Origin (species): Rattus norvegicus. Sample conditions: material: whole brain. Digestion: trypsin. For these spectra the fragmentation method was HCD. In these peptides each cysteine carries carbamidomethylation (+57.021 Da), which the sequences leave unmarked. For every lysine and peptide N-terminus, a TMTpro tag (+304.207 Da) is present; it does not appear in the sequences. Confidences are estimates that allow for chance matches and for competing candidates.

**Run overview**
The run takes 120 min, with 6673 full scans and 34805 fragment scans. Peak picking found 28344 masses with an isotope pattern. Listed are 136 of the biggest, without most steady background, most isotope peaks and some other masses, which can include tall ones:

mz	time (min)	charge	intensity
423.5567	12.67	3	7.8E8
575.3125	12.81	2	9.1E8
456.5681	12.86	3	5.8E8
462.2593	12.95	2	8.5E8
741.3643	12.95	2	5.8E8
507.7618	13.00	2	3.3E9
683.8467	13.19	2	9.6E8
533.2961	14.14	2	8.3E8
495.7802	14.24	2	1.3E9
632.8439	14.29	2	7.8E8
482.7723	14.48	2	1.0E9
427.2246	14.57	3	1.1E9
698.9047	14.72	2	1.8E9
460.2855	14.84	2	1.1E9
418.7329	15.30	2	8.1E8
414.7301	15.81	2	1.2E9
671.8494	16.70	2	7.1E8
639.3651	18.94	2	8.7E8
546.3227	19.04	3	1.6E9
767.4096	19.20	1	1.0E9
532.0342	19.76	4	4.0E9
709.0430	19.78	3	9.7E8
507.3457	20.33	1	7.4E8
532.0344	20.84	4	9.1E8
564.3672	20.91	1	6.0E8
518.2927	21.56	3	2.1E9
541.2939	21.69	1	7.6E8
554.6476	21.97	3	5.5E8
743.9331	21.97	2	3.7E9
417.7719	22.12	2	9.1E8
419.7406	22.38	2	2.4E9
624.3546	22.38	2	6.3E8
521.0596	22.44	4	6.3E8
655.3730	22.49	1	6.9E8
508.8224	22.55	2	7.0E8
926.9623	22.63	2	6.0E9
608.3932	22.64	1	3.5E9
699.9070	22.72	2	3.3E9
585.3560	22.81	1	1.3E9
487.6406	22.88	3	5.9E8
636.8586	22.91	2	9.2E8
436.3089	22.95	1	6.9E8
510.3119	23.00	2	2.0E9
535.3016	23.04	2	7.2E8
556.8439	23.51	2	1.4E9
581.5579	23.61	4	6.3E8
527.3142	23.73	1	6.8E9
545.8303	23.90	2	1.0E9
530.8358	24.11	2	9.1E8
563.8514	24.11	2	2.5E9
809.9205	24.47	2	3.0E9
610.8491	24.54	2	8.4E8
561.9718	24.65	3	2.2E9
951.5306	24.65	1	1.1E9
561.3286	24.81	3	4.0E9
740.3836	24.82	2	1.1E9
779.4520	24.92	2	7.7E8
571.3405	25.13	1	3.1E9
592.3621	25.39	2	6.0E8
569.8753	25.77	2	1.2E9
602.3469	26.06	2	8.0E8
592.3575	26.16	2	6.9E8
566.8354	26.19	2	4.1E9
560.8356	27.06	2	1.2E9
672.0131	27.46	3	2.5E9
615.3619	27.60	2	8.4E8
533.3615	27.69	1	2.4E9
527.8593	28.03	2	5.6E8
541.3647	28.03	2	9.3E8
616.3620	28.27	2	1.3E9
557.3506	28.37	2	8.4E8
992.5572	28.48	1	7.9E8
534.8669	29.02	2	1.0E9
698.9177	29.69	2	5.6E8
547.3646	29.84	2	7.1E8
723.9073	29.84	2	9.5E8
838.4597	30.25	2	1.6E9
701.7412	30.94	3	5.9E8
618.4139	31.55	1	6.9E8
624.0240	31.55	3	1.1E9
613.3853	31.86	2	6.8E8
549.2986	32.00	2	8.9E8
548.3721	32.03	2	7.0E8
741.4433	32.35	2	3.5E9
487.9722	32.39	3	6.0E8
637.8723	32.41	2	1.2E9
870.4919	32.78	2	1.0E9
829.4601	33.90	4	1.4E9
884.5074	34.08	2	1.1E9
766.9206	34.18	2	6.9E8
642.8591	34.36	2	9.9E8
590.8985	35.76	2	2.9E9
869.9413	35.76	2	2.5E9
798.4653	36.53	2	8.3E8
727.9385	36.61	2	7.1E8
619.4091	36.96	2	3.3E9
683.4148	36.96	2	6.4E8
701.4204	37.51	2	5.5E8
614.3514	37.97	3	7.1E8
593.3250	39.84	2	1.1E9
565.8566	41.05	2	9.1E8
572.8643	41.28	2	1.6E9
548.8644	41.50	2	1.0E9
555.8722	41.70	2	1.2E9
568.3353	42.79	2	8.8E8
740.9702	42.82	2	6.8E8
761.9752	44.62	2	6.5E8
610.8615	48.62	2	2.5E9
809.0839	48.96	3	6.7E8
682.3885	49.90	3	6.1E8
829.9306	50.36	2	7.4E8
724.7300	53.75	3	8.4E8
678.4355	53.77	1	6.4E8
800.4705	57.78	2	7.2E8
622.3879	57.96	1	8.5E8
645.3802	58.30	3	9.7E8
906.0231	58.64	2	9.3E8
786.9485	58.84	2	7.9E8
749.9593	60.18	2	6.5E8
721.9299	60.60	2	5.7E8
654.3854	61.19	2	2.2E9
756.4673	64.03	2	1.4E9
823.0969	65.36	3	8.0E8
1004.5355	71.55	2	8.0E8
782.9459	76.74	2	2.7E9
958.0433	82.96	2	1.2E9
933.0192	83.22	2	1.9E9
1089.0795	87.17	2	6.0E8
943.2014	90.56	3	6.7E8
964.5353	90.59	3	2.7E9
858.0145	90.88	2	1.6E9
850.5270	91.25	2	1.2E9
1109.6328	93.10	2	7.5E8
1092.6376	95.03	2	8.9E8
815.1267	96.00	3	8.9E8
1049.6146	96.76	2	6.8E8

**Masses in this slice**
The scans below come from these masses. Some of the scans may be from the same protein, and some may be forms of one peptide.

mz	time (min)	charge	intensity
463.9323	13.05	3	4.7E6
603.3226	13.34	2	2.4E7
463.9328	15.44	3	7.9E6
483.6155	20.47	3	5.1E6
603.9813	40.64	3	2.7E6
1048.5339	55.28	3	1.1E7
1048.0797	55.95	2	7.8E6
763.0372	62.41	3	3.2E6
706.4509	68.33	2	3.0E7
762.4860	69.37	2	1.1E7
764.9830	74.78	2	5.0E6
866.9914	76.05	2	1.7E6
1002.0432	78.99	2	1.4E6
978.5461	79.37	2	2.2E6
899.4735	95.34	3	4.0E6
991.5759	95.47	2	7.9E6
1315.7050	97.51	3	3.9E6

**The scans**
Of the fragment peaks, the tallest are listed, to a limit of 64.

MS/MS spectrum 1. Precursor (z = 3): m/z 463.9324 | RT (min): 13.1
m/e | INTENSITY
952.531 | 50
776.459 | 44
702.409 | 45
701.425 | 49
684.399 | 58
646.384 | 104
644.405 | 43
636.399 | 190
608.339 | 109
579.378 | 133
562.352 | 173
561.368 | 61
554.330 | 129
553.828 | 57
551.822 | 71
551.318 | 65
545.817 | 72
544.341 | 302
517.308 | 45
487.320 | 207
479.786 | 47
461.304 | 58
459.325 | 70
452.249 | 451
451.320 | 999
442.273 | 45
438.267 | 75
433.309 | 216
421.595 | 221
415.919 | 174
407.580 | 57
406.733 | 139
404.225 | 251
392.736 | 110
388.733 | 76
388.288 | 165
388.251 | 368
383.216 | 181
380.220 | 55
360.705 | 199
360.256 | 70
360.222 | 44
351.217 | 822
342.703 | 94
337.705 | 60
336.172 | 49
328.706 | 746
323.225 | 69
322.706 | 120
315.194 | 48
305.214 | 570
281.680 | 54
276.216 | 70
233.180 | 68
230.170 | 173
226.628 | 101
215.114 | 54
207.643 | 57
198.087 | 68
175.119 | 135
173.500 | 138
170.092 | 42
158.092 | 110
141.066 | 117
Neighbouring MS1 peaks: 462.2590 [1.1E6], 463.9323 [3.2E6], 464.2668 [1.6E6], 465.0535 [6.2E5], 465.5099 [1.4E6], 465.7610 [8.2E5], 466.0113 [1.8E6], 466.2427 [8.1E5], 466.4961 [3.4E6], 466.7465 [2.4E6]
First choice: GVGSPGAGLTGGR
Probability: 0.90
Ion assignments: 175.119 [y1], 461.304 [b2], 702.409 [b5], 158.092 [y1-NH3], 215.114 [y2-NH3], 336.172 [y8-NH3++], 684.399 [b5-H2O], 433.309 [a2], 305.214 [cleaved tag]

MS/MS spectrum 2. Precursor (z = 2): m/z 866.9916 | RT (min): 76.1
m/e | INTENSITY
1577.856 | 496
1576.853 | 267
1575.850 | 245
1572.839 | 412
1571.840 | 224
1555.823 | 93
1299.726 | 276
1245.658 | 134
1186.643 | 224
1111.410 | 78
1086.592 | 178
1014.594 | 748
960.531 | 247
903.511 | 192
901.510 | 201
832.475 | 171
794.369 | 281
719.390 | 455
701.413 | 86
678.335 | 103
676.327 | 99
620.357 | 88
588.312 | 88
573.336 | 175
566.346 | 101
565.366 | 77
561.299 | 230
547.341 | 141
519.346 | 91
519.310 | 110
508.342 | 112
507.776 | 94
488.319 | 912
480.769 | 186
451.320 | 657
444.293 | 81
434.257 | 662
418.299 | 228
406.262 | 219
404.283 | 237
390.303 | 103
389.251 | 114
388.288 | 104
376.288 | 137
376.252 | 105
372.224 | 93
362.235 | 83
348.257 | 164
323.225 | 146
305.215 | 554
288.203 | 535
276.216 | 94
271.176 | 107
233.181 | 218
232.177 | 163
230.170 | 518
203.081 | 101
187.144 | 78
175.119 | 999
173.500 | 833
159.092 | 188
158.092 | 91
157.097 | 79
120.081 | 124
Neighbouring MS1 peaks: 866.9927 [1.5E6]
First choice: EIGDIAGVADVTIR
Probability: 0.99
Ion assignments: 175.119 [y1], 288.203 [y2], 389.251 [y3], 488.319 [y4], 901.510 [y9], 1014.594 [y10], 1186.643 [y12], 1299.726 [y13], 434.257 [b1], 547.341 [b2], 719.390 [b4], 832.475 [b5], 903.511 [b6], 960.531 [b7], 1245.658 [b10], 158.092 [y1-NH3], 271.176 [y2-NH3], 372.224 [y3-NH3], 406.262 [a1], 519.346 [a2], 157.097 [internal GV], 305.215 [cleaved tag]

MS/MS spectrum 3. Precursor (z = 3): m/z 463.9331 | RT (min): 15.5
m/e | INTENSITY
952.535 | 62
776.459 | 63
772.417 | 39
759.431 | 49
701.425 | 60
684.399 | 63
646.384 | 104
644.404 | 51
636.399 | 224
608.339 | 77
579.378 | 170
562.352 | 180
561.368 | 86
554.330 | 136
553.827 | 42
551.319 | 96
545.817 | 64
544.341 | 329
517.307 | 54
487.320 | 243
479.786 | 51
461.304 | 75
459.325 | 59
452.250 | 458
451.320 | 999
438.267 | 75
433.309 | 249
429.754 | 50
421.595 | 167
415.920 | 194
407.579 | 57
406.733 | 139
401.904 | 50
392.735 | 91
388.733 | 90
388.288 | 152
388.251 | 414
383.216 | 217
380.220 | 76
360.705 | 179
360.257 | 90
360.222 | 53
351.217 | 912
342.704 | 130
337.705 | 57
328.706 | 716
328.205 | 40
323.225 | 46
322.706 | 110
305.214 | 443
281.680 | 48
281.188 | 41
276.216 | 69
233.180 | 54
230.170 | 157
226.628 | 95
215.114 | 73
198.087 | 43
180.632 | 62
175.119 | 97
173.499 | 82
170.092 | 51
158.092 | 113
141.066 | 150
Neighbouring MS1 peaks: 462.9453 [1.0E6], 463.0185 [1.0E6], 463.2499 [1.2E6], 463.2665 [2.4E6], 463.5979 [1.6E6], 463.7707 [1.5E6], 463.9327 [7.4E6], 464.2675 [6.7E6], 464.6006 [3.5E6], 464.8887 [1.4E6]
First choice: GVGSPGAGLTGGR
Probability: 0.90
Ion assignments: 175.119 [y1], 461.304 [b2], 759.431 [b6], 158.092 [y1-NH3], 215.114 [y2-NH3], 684.399 [b5-H2O], 433.309 [a2], 305.214 [cleaved tag]

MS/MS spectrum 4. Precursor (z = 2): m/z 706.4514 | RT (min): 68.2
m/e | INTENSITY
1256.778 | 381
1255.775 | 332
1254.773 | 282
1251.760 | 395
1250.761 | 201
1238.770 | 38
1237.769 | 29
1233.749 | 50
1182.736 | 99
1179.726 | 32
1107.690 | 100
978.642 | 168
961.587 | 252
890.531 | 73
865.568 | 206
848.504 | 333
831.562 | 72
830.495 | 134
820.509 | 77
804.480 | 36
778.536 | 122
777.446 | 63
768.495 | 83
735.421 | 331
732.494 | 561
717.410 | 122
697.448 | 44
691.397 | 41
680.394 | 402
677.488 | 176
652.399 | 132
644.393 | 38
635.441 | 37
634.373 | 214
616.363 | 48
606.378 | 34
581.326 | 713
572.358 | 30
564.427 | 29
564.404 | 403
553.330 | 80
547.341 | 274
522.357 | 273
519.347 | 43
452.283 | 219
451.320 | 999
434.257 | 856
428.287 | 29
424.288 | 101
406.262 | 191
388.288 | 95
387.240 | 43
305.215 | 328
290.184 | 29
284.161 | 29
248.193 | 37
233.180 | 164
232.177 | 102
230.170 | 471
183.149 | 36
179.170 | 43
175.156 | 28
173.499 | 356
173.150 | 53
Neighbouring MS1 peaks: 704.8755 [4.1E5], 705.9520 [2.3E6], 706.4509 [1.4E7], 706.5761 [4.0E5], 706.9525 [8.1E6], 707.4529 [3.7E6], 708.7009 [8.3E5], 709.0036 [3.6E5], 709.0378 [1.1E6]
First choice: ELSTLLK
Probability: 0.80
Also possible: EISTLLK, 0.20
Ion assignments for the first candidate: 451.320 [y1], 564.404 [y2], 677.488 [y3], 778.536 [y4], 865.568 [y5], 434.257 [b1], 547.341 [b2], 634.373 [b3], 735.421 [b4], 848.504 [b5], 961.587 [b6], 616.363 [b3-H2O], 717.410 [b4-H2O], 830.495 [b5-H2O], 406.262 [a1], 519.347 [a2], 606.378 [a3], 820.509 [a5], 697.448 [precursor-H2O++], 305.215 [cleaved tag]

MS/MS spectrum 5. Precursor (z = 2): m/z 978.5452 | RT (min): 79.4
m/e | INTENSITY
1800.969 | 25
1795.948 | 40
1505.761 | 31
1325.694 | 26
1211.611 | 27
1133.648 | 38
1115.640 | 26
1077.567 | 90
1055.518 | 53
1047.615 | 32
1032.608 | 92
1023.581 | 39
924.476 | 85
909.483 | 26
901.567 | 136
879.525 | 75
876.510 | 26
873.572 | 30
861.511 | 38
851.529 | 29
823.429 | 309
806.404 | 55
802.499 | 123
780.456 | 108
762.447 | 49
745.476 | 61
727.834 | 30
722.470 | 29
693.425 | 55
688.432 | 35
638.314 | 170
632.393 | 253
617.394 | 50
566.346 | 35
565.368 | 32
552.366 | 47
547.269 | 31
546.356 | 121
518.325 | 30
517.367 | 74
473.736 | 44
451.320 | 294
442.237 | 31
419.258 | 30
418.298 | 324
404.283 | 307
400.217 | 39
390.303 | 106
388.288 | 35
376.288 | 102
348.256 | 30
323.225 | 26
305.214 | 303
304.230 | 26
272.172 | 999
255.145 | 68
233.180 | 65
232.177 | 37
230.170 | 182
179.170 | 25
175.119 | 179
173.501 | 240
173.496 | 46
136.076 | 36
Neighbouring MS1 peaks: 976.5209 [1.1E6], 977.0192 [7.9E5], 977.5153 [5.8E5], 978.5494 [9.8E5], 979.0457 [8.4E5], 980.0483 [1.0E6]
First choice: VIDLGVMTPCDK
Probability: 0.99
Ion assignments: 451.320 [y1], 566.346 [y2], 823.429 [y4], 924.476 [y5], 1055.518 [y6], 1211.611 [y8], 404.283 [b1], 517.367 [b2], 632.393 [b3], 745.476 [b4], 802.499 [b5], 901.567 [b6], 1032.608 [b7], 1133.648 [b8], 1505.761 [b11], 806.404 [y4-NH3], 1115.640 [b8-H2O], 376.288 [a1], 873.572 [a6], 305.214 [cleaved tag]
Probably co-isolated: IQFSVPAPPSQLDPR, charge 2, m/z 978.55; its peaks: 175.119 [y1], 272.172 [y2], 546.356 [b2], 693.425 [b3], 780.456 [b4], 879.525 [b5], 909.483 [y8], 1047.615 [b7], 1077.567 [y10]

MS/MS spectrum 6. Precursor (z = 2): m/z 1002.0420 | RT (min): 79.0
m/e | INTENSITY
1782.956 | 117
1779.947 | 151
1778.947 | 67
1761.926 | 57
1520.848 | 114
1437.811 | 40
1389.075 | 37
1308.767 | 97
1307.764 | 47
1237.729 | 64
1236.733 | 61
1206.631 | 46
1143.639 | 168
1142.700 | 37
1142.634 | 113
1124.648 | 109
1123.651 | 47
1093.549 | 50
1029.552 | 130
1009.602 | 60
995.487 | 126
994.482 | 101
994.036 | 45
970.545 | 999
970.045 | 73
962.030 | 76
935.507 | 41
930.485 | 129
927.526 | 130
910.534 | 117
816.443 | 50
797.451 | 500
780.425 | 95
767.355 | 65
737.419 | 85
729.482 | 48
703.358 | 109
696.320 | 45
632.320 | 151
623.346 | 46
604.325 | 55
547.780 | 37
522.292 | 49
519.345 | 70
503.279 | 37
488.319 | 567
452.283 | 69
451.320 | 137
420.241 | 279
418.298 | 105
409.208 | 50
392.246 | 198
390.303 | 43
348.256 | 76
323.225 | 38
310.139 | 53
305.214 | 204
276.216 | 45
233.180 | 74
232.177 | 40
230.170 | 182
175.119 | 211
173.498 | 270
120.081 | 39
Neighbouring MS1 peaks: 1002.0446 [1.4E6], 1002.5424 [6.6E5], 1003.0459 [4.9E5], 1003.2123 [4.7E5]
First choice: DM[+15.9949]EALNVLPPDVLTR
Probability: 0.99
Ion assignments: 175.119 [y1], 488.319 [y4], 797.451 [y7], 910.534 [y8], 1009.602 [y9], 1123.651 [y10], 1236.733 [y11], 1307.764 [y12], 420.241 [b1], 696.320 [b3], 767.355 [b4], 994.482 [b6], 1093.549 [b7], 1206.631 [b8], 780.425 [y7-NH3], 503.279 [b2-CH4SO], 632.320 [b3-CH4SO], 703.358 [b4-CH4SO], 816.443 [b5-CH4SO], 930.485 [b6-CH4SO], 1029.552 [b7-CH4SO], 1142.634 [b8-CH4SO], 392.246 [a1], 970.045 [precursor-CH4SO++], 310.139 [internal PPD], 409.208 [internal PPDV], 522.292 [internal PPDVL], 305.214 [cleaved tag], 1237.729 [y11 isotope]

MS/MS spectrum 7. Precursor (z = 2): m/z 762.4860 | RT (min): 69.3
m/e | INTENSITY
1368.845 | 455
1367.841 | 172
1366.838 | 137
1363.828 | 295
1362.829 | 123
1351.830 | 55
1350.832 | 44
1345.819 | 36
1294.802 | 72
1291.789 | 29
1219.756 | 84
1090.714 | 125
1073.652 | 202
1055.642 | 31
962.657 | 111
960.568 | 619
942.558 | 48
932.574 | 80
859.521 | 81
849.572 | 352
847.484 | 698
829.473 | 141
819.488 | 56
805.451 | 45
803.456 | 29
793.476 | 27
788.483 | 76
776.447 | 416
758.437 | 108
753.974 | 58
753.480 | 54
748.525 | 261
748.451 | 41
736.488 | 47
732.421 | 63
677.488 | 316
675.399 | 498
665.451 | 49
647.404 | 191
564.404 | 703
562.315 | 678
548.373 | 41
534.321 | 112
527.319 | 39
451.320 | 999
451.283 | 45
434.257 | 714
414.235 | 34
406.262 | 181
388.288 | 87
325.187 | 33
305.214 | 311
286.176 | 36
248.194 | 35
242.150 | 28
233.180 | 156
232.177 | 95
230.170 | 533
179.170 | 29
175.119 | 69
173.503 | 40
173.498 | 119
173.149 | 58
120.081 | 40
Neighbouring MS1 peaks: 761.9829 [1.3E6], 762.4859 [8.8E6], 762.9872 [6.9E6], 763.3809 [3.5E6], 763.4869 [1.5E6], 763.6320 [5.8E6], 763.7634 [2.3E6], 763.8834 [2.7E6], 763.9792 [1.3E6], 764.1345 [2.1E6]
First choice: EQLTAILK
Probability: 0.99
Ion assignments: 451.320 [y1], 564.404 [y2], 677.488 [y3], 748.525 [y4], 849.572 [y5], 962.657 [y6], 1090.714 [y7], 434.257 [b1], 562.315 [b2], 675.399 [b3], 776.447 [b4], 847.484 [b5], 960.568 [b6], 1073.652 [b7], 758.437 [b4-H2O], 829.473 [b5-H2O], 942.558 [b6-H2O], 1055.642 [b7-H2O], 406.262 [a1], 534.321 [a2], 647.404 [a3], 748.451 [a4], 819.488 [a5], 932.574 [a6], 753.480 [precursor-H2O++], 753.974 [precursor-NH3++], 242.150 [internal QL], 286.176 [internal LTA], 414.235 [internal QLTA], 305.214 [cleaved tag]

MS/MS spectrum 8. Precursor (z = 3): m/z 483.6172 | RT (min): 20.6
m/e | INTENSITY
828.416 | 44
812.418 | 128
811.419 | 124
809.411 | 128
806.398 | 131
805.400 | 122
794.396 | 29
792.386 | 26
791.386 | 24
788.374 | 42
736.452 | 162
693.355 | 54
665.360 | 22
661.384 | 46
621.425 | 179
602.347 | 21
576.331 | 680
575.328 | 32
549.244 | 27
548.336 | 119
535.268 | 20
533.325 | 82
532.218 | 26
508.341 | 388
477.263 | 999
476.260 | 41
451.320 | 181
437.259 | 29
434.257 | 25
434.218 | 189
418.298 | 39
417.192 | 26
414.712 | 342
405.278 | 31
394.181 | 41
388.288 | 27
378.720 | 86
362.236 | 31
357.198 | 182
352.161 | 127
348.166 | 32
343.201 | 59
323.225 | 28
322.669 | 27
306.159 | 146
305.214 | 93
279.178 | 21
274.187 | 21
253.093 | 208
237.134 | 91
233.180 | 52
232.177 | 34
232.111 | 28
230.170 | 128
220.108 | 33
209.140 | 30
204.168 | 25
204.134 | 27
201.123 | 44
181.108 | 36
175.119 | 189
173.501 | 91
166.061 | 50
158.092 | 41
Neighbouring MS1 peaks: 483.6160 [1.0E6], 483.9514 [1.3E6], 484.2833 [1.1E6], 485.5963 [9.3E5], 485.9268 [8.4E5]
First choice: GDVHDIGK
Probability: 0.99
Ion assignments: 451.320 [y1], 508.341 [y2], 621.425 [y3], 736.452 [y4], 437.259 [y5++], 362.236 [b1], 477.263 [b2], 576.331 [b3], 357.198 [b4++], 828.416 [b5], 414.712 [b5++], 548.336 [a3], 209.140 [internal VH-CO], 237.134 [internal VH], 253.093 [internal HD], 352.161 [internal DVH], 305.214 [cleaved tag]

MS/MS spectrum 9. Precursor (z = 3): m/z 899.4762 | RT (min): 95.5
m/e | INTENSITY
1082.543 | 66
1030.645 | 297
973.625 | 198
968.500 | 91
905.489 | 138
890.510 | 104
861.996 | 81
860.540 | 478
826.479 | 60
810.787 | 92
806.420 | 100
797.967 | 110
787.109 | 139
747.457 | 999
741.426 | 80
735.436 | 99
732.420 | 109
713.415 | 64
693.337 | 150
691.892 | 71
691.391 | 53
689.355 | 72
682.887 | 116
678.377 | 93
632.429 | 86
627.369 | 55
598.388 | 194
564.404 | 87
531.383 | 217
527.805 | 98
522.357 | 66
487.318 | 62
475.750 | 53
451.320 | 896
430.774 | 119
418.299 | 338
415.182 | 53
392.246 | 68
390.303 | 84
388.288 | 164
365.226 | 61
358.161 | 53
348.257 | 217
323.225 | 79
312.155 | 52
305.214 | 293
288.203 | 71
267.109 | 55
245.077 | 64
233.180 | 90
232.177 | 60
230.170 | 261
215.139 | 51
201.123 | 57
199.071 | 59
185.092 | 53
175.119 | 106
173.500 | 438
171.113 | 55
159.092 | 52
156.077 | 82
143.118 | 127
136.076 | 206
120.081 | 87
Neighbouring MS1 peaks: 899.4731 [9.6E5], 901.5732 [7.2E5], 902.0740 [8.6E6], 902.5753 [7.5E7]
First choice: LLTDILGIEDYNGDM[+15.9949]DFK
Probability: 0.90
Ion assignments: 451.320 [y1], 598.388 [y2], 713.415 [y3], 418.299 [b1], 531.383 [b2], 632.429 [b3], 747.457 [b4], 860.540 [b5], 973.625 [b6], 1030.645 [b7], 968.500 [y6-CH4SO], 1082.543 [y7-CH4SO], 390.303 [a1], 143.118 [internal LG-CO], 171.113 [internal LG], 215.139 [internal LT], 245.077 [internal ED], 358.161 [internal IED], 415.182 [internal GIED], 120.081 [imm F], 136.076 [imm Y], 305.214 [cleaved tag]

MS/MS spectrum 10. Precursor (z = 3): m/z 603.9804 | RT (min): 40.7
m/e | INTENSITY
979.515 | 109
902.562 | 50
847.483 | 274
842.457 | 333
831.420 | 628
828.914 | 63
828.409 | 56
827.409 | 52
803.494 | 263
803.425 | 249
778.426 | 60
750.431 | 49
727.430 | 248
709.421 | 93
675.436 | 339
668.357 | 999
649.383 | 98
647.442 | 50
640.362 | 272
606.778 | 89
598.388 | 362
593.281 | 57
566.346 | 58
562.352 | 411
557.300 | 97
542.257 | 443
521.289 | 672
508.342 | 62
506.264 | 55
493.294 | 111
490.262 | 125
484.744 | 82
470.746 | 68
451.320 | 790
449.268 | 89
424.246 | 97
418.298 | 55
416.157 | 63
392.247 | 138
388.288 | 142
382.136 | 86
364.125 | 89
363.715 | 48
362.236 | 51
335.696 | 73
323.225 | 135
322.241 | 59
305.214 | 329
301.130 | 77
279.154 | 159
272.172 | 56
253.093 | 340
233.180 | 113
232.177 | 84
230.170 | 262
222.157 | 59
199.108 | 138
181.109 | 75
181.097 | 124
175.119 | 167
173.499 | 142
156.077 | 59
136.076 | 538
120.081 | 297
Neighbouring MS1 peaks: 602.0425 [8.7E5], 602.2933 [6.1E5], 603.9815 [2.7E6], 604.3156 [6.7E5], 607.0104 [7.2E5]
First choice: SEFYHDEFK
Probability: 0.99
Ion assignments: 451.320 [y1], 598.388 [y2], 727.430 [y3], 842.457 [y4], 979.515 [y5], 490.262 [y5++], 392.247 [b1], 521.289 [b2], 668.357 [b3], 831.420 [b4], 484.744 [b5++], 542.257 [b6++], 606.778 [b7++], 709.421 [y3-H2O], 493.294 [a2], 640.362 [a3], 803.425 [a4], 253.093 [internal HD], 301.130 [internal YH], 364.125 [internal HDE-H2O], 382.136 [internal HDE], 416.157 [internal YHD], 120.081 [imm F], 136.076 [imm Y], 305.214 [cleaved tag]

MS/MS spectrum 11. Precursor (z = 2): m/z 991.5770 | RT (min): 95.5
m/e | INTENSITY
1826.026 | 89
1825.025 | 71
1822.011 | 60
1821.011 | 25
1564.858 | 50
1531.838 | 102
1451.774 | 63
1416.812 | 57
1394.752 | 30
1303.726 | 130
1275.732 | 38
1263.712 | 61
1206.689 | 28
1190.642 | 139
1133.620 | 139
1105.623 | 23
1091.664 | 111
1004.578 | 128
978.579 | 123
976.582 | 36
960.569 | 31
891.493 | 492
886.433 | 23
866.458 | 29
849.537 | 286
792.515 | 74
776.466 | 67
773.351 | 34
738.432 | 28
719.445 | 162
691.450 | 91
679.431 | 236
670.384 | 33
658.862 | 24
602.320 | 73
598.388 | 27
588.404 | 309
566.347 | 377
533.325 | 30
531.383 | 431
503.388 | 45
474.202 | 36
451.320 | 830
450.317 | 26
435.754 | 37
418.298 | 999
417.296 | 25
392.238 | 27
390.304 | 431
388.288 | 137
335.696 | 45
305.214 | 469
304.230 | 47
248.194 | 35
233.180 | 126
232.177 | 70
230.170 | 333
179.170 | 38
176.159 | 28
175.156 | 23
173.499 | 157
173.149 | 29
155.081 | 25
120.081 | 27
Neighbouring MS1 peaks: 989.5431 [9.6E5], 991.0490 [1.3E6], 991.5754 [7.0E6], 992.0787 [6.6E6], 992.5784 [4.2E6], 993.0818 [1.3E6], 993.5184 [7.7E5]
First choice: LLGMGDIEGLIDK
Probability: 0.99
Ion assignments: 451.320 [y1], 566.347 [y2], 679.431 [y3], 792.515 [y4], 849.537 [y5], 978.579 [y6], 1091.664 [y7], 1206.689 [y8], 1263.712 [y9], 1394.752 [y10], 1451.774 [y11], 1564.858 [y12], 418.298 [b1], 531.383 [b2], 588.404 [b3], 719.445 [b4], 776.466 [b5], 891.493 [b6], 1004.578 [b7], 1133.620 [b8], 1190.642 [b9], 1303.726 [b10], 1416.812 [b11], 1531.838 [b12], 960.569 [y6-H2O], 390.304 [a1], 503.388 [a2], 691.450 [a4], 976.582 [a7], 1105.623 [a8], 1275.732 [a10], 305.214 [cleaved tag]

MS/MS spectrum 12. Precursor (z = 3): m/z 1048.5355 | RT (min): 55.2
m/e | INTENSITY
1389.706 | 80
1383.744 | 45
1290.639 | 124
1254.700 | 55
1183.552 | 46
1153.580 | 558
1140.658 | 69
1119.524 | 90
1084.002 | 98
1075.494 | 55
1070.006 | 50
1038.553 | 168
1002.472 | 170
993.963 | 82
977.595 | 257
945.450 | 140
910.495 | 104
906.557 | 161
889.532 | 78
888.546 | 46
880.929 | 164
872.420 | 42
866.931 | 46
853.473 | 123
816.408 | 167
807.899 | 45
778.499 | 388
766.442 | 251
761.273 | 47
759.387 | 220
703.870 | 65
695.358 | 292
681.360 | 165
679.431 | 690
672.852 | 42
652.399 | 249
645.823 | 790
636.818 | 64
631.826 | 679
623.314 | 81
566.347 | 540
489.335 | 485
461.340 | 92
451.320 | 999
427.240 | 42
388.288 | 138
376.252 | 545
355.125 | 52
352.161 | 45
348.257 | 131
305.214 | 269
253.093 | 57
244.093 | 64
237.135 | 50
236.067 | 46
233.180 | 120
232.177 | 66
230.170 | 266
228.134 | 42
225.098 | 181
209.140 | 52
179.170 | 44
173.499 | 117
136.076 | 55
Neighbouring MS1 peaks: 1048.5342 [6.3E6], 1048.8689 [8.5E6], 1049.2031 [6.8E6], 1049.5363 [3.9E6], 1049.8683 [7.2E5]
First choice: AIYNSGQDHVQNEENYAQVLDK
Probability: 0.99
Ion assignments: 451.320 [y1], 566.347 [y2], 679.431 [y3], 778.499 [y4], 906.557 [y5], 977.595 [y6], 1140.658 [y7], 1254.700 [y8], 1383.744 [y9], 376.252 [b1], 489.335 [b2], 652.399 [b3], 766.442 [b4], 853.473 [b5], 910.495 [b6], 1038.553 [b7], 1153.580 [b8], 1290.639 [b9], 645.823 [b9++], 1389.706 [b10], 695.358 [b10++], 759.387 [b11++], 816.408 [b12++], 880.929 [b13++], 945.450 [b14++], 1002.472 [b15++], 1084.002 [b16++], 1119.524 [b17++], 1183.552 [b18++], 888.546 [y5-H2O], 889.532 [y5-NH3], 636.818 [b9-H2O++], 807.899 [b12-NH3++], 872.420 [b13-NH3++], 993.963 [b15-NH3++], 1075.494 [b16-NH3++], 348.257 [a1], 461.340 [a2], 209.140 [internal HV-CO], 225.098 [internal DH-CO], 228.134 [internal VQ], 237.135 [internal HV], 244.093 [internal QD], 253.093 [internal DH], 352.161 [internal DHV], 136.076 [imm Y], 305.214 [cleaved tag]

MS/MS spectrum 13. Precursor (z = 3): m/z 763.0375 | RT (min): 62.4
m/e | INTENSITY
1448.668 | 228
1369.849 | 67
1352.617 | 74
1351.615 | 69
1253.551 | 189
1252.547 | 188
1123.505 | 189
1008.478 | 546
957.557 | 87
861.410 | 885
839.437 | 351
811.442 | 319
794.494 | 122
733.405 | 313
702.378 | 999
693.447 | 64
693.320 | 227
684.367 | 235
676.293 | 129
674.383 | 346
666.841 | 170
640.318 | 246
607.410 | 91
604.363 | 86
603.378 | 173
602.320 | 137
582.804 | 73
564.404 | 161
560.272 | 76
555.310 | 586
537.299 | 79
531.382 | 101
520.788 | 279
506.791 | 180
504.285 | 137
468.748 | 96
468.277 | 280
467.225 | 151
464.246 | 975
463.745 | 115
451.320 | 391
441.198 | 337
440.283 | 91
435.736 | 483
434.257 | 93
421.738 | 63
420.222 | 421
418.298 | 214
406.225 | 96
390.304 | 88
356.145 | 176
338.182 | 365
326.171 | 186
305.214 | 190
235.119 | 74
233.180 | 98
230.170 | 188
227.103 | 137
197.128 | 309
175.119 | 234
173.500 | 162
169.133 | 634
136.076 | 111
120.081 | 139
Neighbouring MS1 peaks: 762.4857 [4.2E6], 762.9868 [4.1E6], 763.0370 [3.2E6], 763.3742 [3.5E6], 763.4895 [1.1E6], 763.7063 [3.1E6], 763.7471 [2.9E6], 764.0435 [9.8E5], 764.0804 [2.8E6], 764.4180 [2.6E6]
First choice: YSFHPVEDFPAPEEYR
Probability: 0.99
Ion assignments: 175.119 [y1], 338.182 [y2], 467.225 [y3], 693.320 [y5], 861.410 [y7], 1008.478 [y8], 1123.505 [y9], 1252.547 [y10], 1351.615 [y11], 1448.668 [y12], 468.277 [b1], 555.310 [b2], 702.378 [b3], 839.437 [b4], 420.222 [b4++], 468.748 [b5++], 582.804 [b7++], 640.318 [b8++], 676.293 [y5-NH3], 537.299 [b2-H2O], 684.367 [b3-H2O], 440.283 [a1], 674.383 [a3], 811.442 [a4], 169.133 [internal PV-CO], 197.128 [internal PV], 227.103 [internal PE], 235.119 [internal HP], 326.171 [internal PVE], 356.145 [internal PEE], 441.198 [internal PVED], 120.081 [imm F], 136.076 [imm Y], 305.214 [cleaved tag], 1253.551 [y10 isotope], 1352.617 [y11 isotope]
Probably co-isolated: ELGEHGLYEYTELK, charge 3, m/z 763.75; its peaks: 451.320 [y1], 564.404 [y2], 604.363 [b3], 693.447 [y3], 733.405 [b4], 794.494 [y4], 957.557 [y5]

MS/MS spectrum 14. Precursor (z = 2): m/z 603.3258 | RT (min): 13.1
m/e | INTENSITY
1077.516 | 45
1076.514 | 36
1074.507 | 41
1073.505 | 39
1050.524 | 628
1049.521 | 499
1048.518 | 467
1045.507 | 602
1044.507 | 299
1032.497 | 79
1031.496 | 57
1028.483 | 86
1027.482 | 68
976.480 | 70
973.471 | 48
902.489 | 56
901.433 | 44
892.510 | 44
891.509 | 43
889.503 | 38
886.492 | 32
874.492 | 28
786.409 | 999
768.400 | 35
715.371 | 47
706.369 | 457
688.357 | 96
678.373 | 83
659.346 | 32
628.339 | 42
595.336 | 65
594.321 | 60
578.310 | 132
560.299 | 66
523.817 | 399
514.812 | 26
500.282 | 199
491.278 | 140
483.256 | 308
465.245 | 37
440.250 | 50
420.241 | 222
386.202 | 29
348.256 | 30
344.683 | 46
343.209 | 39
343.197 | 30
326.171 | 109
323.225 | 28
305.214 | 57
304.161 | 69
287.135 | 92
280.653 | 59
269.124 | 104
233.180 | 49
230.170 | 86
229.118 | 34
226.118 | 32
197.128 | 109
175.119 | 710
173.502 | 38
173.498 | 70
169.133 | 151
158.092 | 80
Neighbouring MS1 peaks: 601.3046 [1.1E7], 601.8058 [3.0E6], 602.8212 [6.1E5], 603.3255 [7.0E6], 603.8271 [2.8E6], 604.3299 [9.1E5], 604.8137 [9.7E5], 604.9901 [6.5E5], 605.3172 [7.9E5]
First choice: DASQPVER
Probability: 0.99
Ion assignments: 175.119 [y1], 304.161 [y2], 500.282 [y4], 628.339 [y5], 715.371 [y6], 786.409 [y7], 420.241 [b1], 491.278 [b2], 578.310 [b3], 706.369 [b4], 902.489 [b6], 158.092 [y1-NH3], 287.135 [y2-NH3], 386.202 [y3-NH3], 483.256 [y4-NH3], 768.400 [y7-H2O], 560.299 [b3-H2O], 688.357 [b4-H2O], 678.373 [a4], 874.492 [a6], 594.321 [precursor-H2O++], 169.133 [internal PV-CO], 197.128 [internal PV], 226.118 [internal QP], 229.118 [internal VE], 326.171 [internal PVE], 305.214 [cleaved tag]

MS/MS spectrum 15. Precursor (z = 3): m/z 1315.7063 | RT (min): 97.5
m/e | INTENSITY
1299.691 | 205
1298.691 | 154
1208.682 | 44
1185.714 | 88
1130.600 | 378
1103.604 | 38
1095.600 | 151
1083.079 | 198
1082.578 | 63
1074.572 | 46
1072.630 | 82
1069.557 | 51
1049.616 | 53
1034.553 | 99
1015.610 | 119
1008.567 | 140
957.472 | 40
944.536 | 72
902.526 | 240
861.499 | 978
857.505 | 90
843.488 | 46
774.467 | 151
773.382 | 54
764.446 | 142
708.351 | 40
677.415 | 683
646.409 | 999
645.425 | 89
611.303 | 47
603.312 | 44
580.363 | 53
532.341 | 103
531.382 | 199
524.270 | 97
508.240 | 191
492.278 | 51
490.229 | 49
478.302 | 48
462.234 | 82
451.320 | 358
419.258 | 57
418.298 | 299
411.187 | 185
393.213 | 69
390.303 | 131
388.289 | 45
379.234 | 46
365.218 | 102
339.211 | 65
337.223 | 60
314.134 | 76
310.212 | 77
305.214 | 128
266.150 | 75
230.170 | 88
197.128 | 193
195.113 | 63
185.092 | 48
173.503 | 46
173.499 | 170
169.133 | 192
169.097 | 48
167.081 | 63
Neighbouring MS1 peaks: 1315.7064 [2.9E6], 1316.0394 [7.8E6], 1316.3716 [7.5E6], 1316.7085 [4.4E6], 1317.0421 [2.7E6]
First choice: ILDPNSGEPAPVLSSPPPTDLSTFLSFPSPEK
Probability: 0.99
Ion assignments: 451.320 [y1], 580.363 [y2], 677.415 [y3], 339.211 [y3++], 764.446 [y4], 861.499 [y5], 1008.567 [y6], 1095.600 [y7], 1208.682 [y8], 1082.578 [y17++], 418.298 [b1], 531.382 [b2], 646.409 [b3], 857.505 [b5], 944.536 [b6], 1130.600 [b8], 1298.691 [b10], 843.488 [y5-H2O], 390.303 [a1], 167.081 [internal SP-H2O], 169.097 [internal PA], 169.133 [internal PV-CO], 185.092 [internal SP], 195.113 [internal PP], 197.128 [internal PV], 266.150 [internal PAP], 310.212 [internal PVL], 314.134 [internal PTD], 365.218 [internal PAPV], 393.213 [internal PPPT], 411.187 [internal PPTD], 478.302 [internal PAPVL], 508.240 [internal PPPTD], 524.270 [internal PPTDL], 611.303 [internal PPTDLS], 305.214 [cleaved tag], 1299.691 [b10 isotope]

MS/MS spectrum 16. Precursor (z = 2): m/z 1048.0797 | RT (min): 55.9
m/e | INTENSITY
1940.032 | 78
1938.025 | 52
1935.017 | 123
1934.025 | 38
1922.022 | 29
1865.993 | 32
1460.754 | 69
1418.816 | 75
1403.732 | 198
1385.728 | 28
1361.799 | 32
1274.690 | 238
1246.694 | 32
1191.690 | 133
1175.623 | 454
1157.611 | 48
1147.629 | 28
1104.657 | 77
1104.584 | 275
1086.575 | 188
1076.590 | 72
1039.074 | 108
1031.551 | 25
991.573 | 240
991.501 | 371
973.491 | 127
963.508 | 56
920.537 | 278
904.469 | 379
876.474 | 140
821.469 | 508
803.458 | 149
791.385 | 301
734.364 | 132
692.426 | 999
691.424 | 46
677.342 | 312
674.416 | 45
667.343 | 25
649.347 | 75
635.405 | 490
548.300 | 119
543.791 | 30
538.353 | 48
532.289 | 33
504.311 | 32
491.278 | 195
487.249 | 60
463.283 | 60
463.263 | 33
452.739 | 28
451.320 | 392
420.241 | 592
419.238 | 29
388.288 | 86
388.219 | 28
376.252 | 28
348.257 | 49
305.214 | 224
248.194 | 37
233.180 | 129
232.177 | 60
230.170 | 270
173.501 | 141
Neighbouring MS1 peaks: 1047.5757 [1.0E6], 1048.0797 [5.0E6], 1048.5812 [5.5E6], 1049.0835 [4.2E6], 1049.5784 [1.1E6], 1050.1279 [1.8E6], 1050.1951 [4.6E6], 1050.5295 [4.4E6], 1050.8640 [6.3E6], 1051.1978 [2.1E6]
First choice: DAGEGGLSLAVEGPSK
Probability: 0.99
Ion assignments: 451.320 [y1], 538.353 [y2], 635.405 [y3], 692.426 [y4], 821.469 [y5], 920.537 [y6], 991.573 [y7], 1104.657 [y8], 1191.690 [y9], 1361.799 [y11], 1418.816 [y12], 420.241 [b1], 491.278 [b2], 548.300 [b3], 677.342 [b4], 734.364 [b5], 791.385 [b6], 904.469 [b7], 991.501 [b8], 1104.584 [b9], 1175.623 [b10], 1274.690 [b11], 1403.732 [b12], 1460.754 [b13], 674.416 [y4-H2O], 803.458 [y5-H2O], 973.491 [b8-H2O], 1086.575 [b9-H2O], 1157.611 [b10-H2O], 1385.728 [b12-H2O], 463.283 [a2], 649.347 [a4], 876.474 [a7], 963.508 [a8], 1076.590 [a9], 1147.629 [a10], 1246.694 [a11], 1039.074 [precursor-H2O++], 305.214 [cleaved tag]

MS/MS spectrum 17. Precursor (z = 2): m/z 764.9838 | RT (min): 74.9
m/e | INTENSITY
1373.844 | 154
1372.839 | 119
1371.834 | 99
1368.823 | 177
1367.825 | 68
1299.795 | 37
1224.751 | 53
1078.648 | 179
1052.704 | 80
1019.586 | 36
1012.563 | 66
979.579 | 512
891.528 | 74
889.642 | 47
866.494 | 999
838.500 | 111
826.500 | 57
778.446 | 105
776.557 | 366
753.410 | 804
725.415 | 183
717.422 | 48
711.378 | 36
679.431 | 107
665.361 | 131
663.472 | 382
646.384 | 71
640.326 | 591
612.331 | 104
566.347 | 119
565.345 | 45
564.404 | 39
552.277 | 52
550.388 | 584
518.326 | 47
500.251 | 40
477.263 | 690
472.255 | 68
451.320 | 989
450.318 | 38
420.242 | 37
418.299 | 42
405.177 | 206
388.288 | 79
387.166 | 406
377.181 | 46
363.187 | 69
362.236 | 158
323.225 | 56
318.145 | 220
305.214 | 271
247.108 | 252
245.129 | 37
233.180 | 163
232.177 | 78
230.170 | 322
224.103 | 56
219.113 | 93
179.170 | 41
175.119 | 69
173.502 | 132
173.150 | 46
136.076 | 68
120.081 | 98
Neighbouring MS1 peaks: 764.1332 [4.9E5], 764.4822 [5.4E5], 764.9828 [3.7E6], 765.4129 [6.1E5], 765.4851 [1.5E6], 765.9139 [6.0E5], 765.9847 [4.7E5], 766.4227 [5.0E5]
First choice: GDYILIVK
Probability: 0.99
Ion assignments: 451.320 [y1], 550.388 [y2], 663.472 [y3], 776.557 [y4], 889.642 [y5], 1052.704 [y6], 362.236 [b1], 477.263 [b2], 640.326 [b3], 753.410 [b4], 866.494 [b5], 979.579 [b6], 1078.648 [b7], 612.331 [a3], 725.415 [a4], 838.500 [a5], 136.076 [imm Y], 305.214 [cleaved tag]

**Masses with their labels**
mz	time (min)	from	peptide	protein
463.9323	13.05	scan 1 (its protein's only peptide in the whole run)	GVGSPGAGLTGGR	Calhm3 (rests on one peptide)
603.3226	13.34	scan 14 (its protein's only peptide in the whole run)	DASQPVER	Wdr24 (rests on one peptide)
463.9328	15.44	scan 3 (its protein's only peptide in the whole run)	GVGSPGAGLTGGR	Calhm3 (rests on one peptide)
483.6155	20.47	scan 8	GDVHDIGK	Mtr
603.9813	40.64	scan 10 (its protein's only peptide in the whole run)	SEFYHDEFK	Gan (rests on one peptide)
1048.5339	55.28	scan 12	AIYNSGQDHVQNEENYAQVLDK	Asap1
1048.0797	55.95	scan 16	DAGEGGLSLAVEGPSK	Flnc
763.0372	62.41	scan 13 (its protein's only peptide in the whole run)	YSFHPVEDFPAPEEYR	Wipf2 (rests on one peptide)
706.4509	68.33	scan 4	ELSTLLK (I or L uncertain)	Asap1
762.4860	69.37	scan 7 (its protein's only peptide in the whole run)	EQLTAILK	Mxra7 (rests on one peptide)
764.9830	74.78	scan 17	GDYILIVK	Flnc
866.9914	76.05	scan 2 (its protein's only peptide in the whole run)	EIGDIAGVADVTIR	Gtf2b (rests on one peptide)
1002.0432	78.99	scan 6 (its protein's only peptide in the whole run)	DM[+15.9949]EALNVLPPDVLTR	Cars1 (rests on one peptide)
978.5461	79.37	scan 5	VIDLGVMTPCDK	Mtr
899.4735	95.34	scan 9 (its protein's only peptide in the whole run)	LLTDILGIEDYNGDM[+15.9949]DFK	Pnpt1 (rests on one peptide)
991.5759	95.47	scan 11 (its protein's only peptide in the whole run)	LLGMGDIEGLIDK	Srp54 (rests on one peptide)
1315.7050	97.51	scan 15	ILDPNSGEPAPVLSSPPPTDLSTFLSFPSPEK	Rangap1

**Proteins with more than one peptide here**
- Scans 4 and 12: 2 peptides of Arf-GAP with SH3 domain, ANK repeat and PH domain-containing protein 1 (Asap1, Q1AAU6). These scans cover residues 80-101 and 127-133 of its 1144 residues.
- Scans 5 and 8: 2 peptides of Methionine synthase (Mtr, Q9Z2Q4). These scans cover residues 770-777 and 791-802 of its 1253 residues.
- Scans 16 and 17: 2 peptides of Filamin-C (Flnc, D3ZHA0). These scans cover residues 1887-1902 and 2703-2710 of its 2726 residues.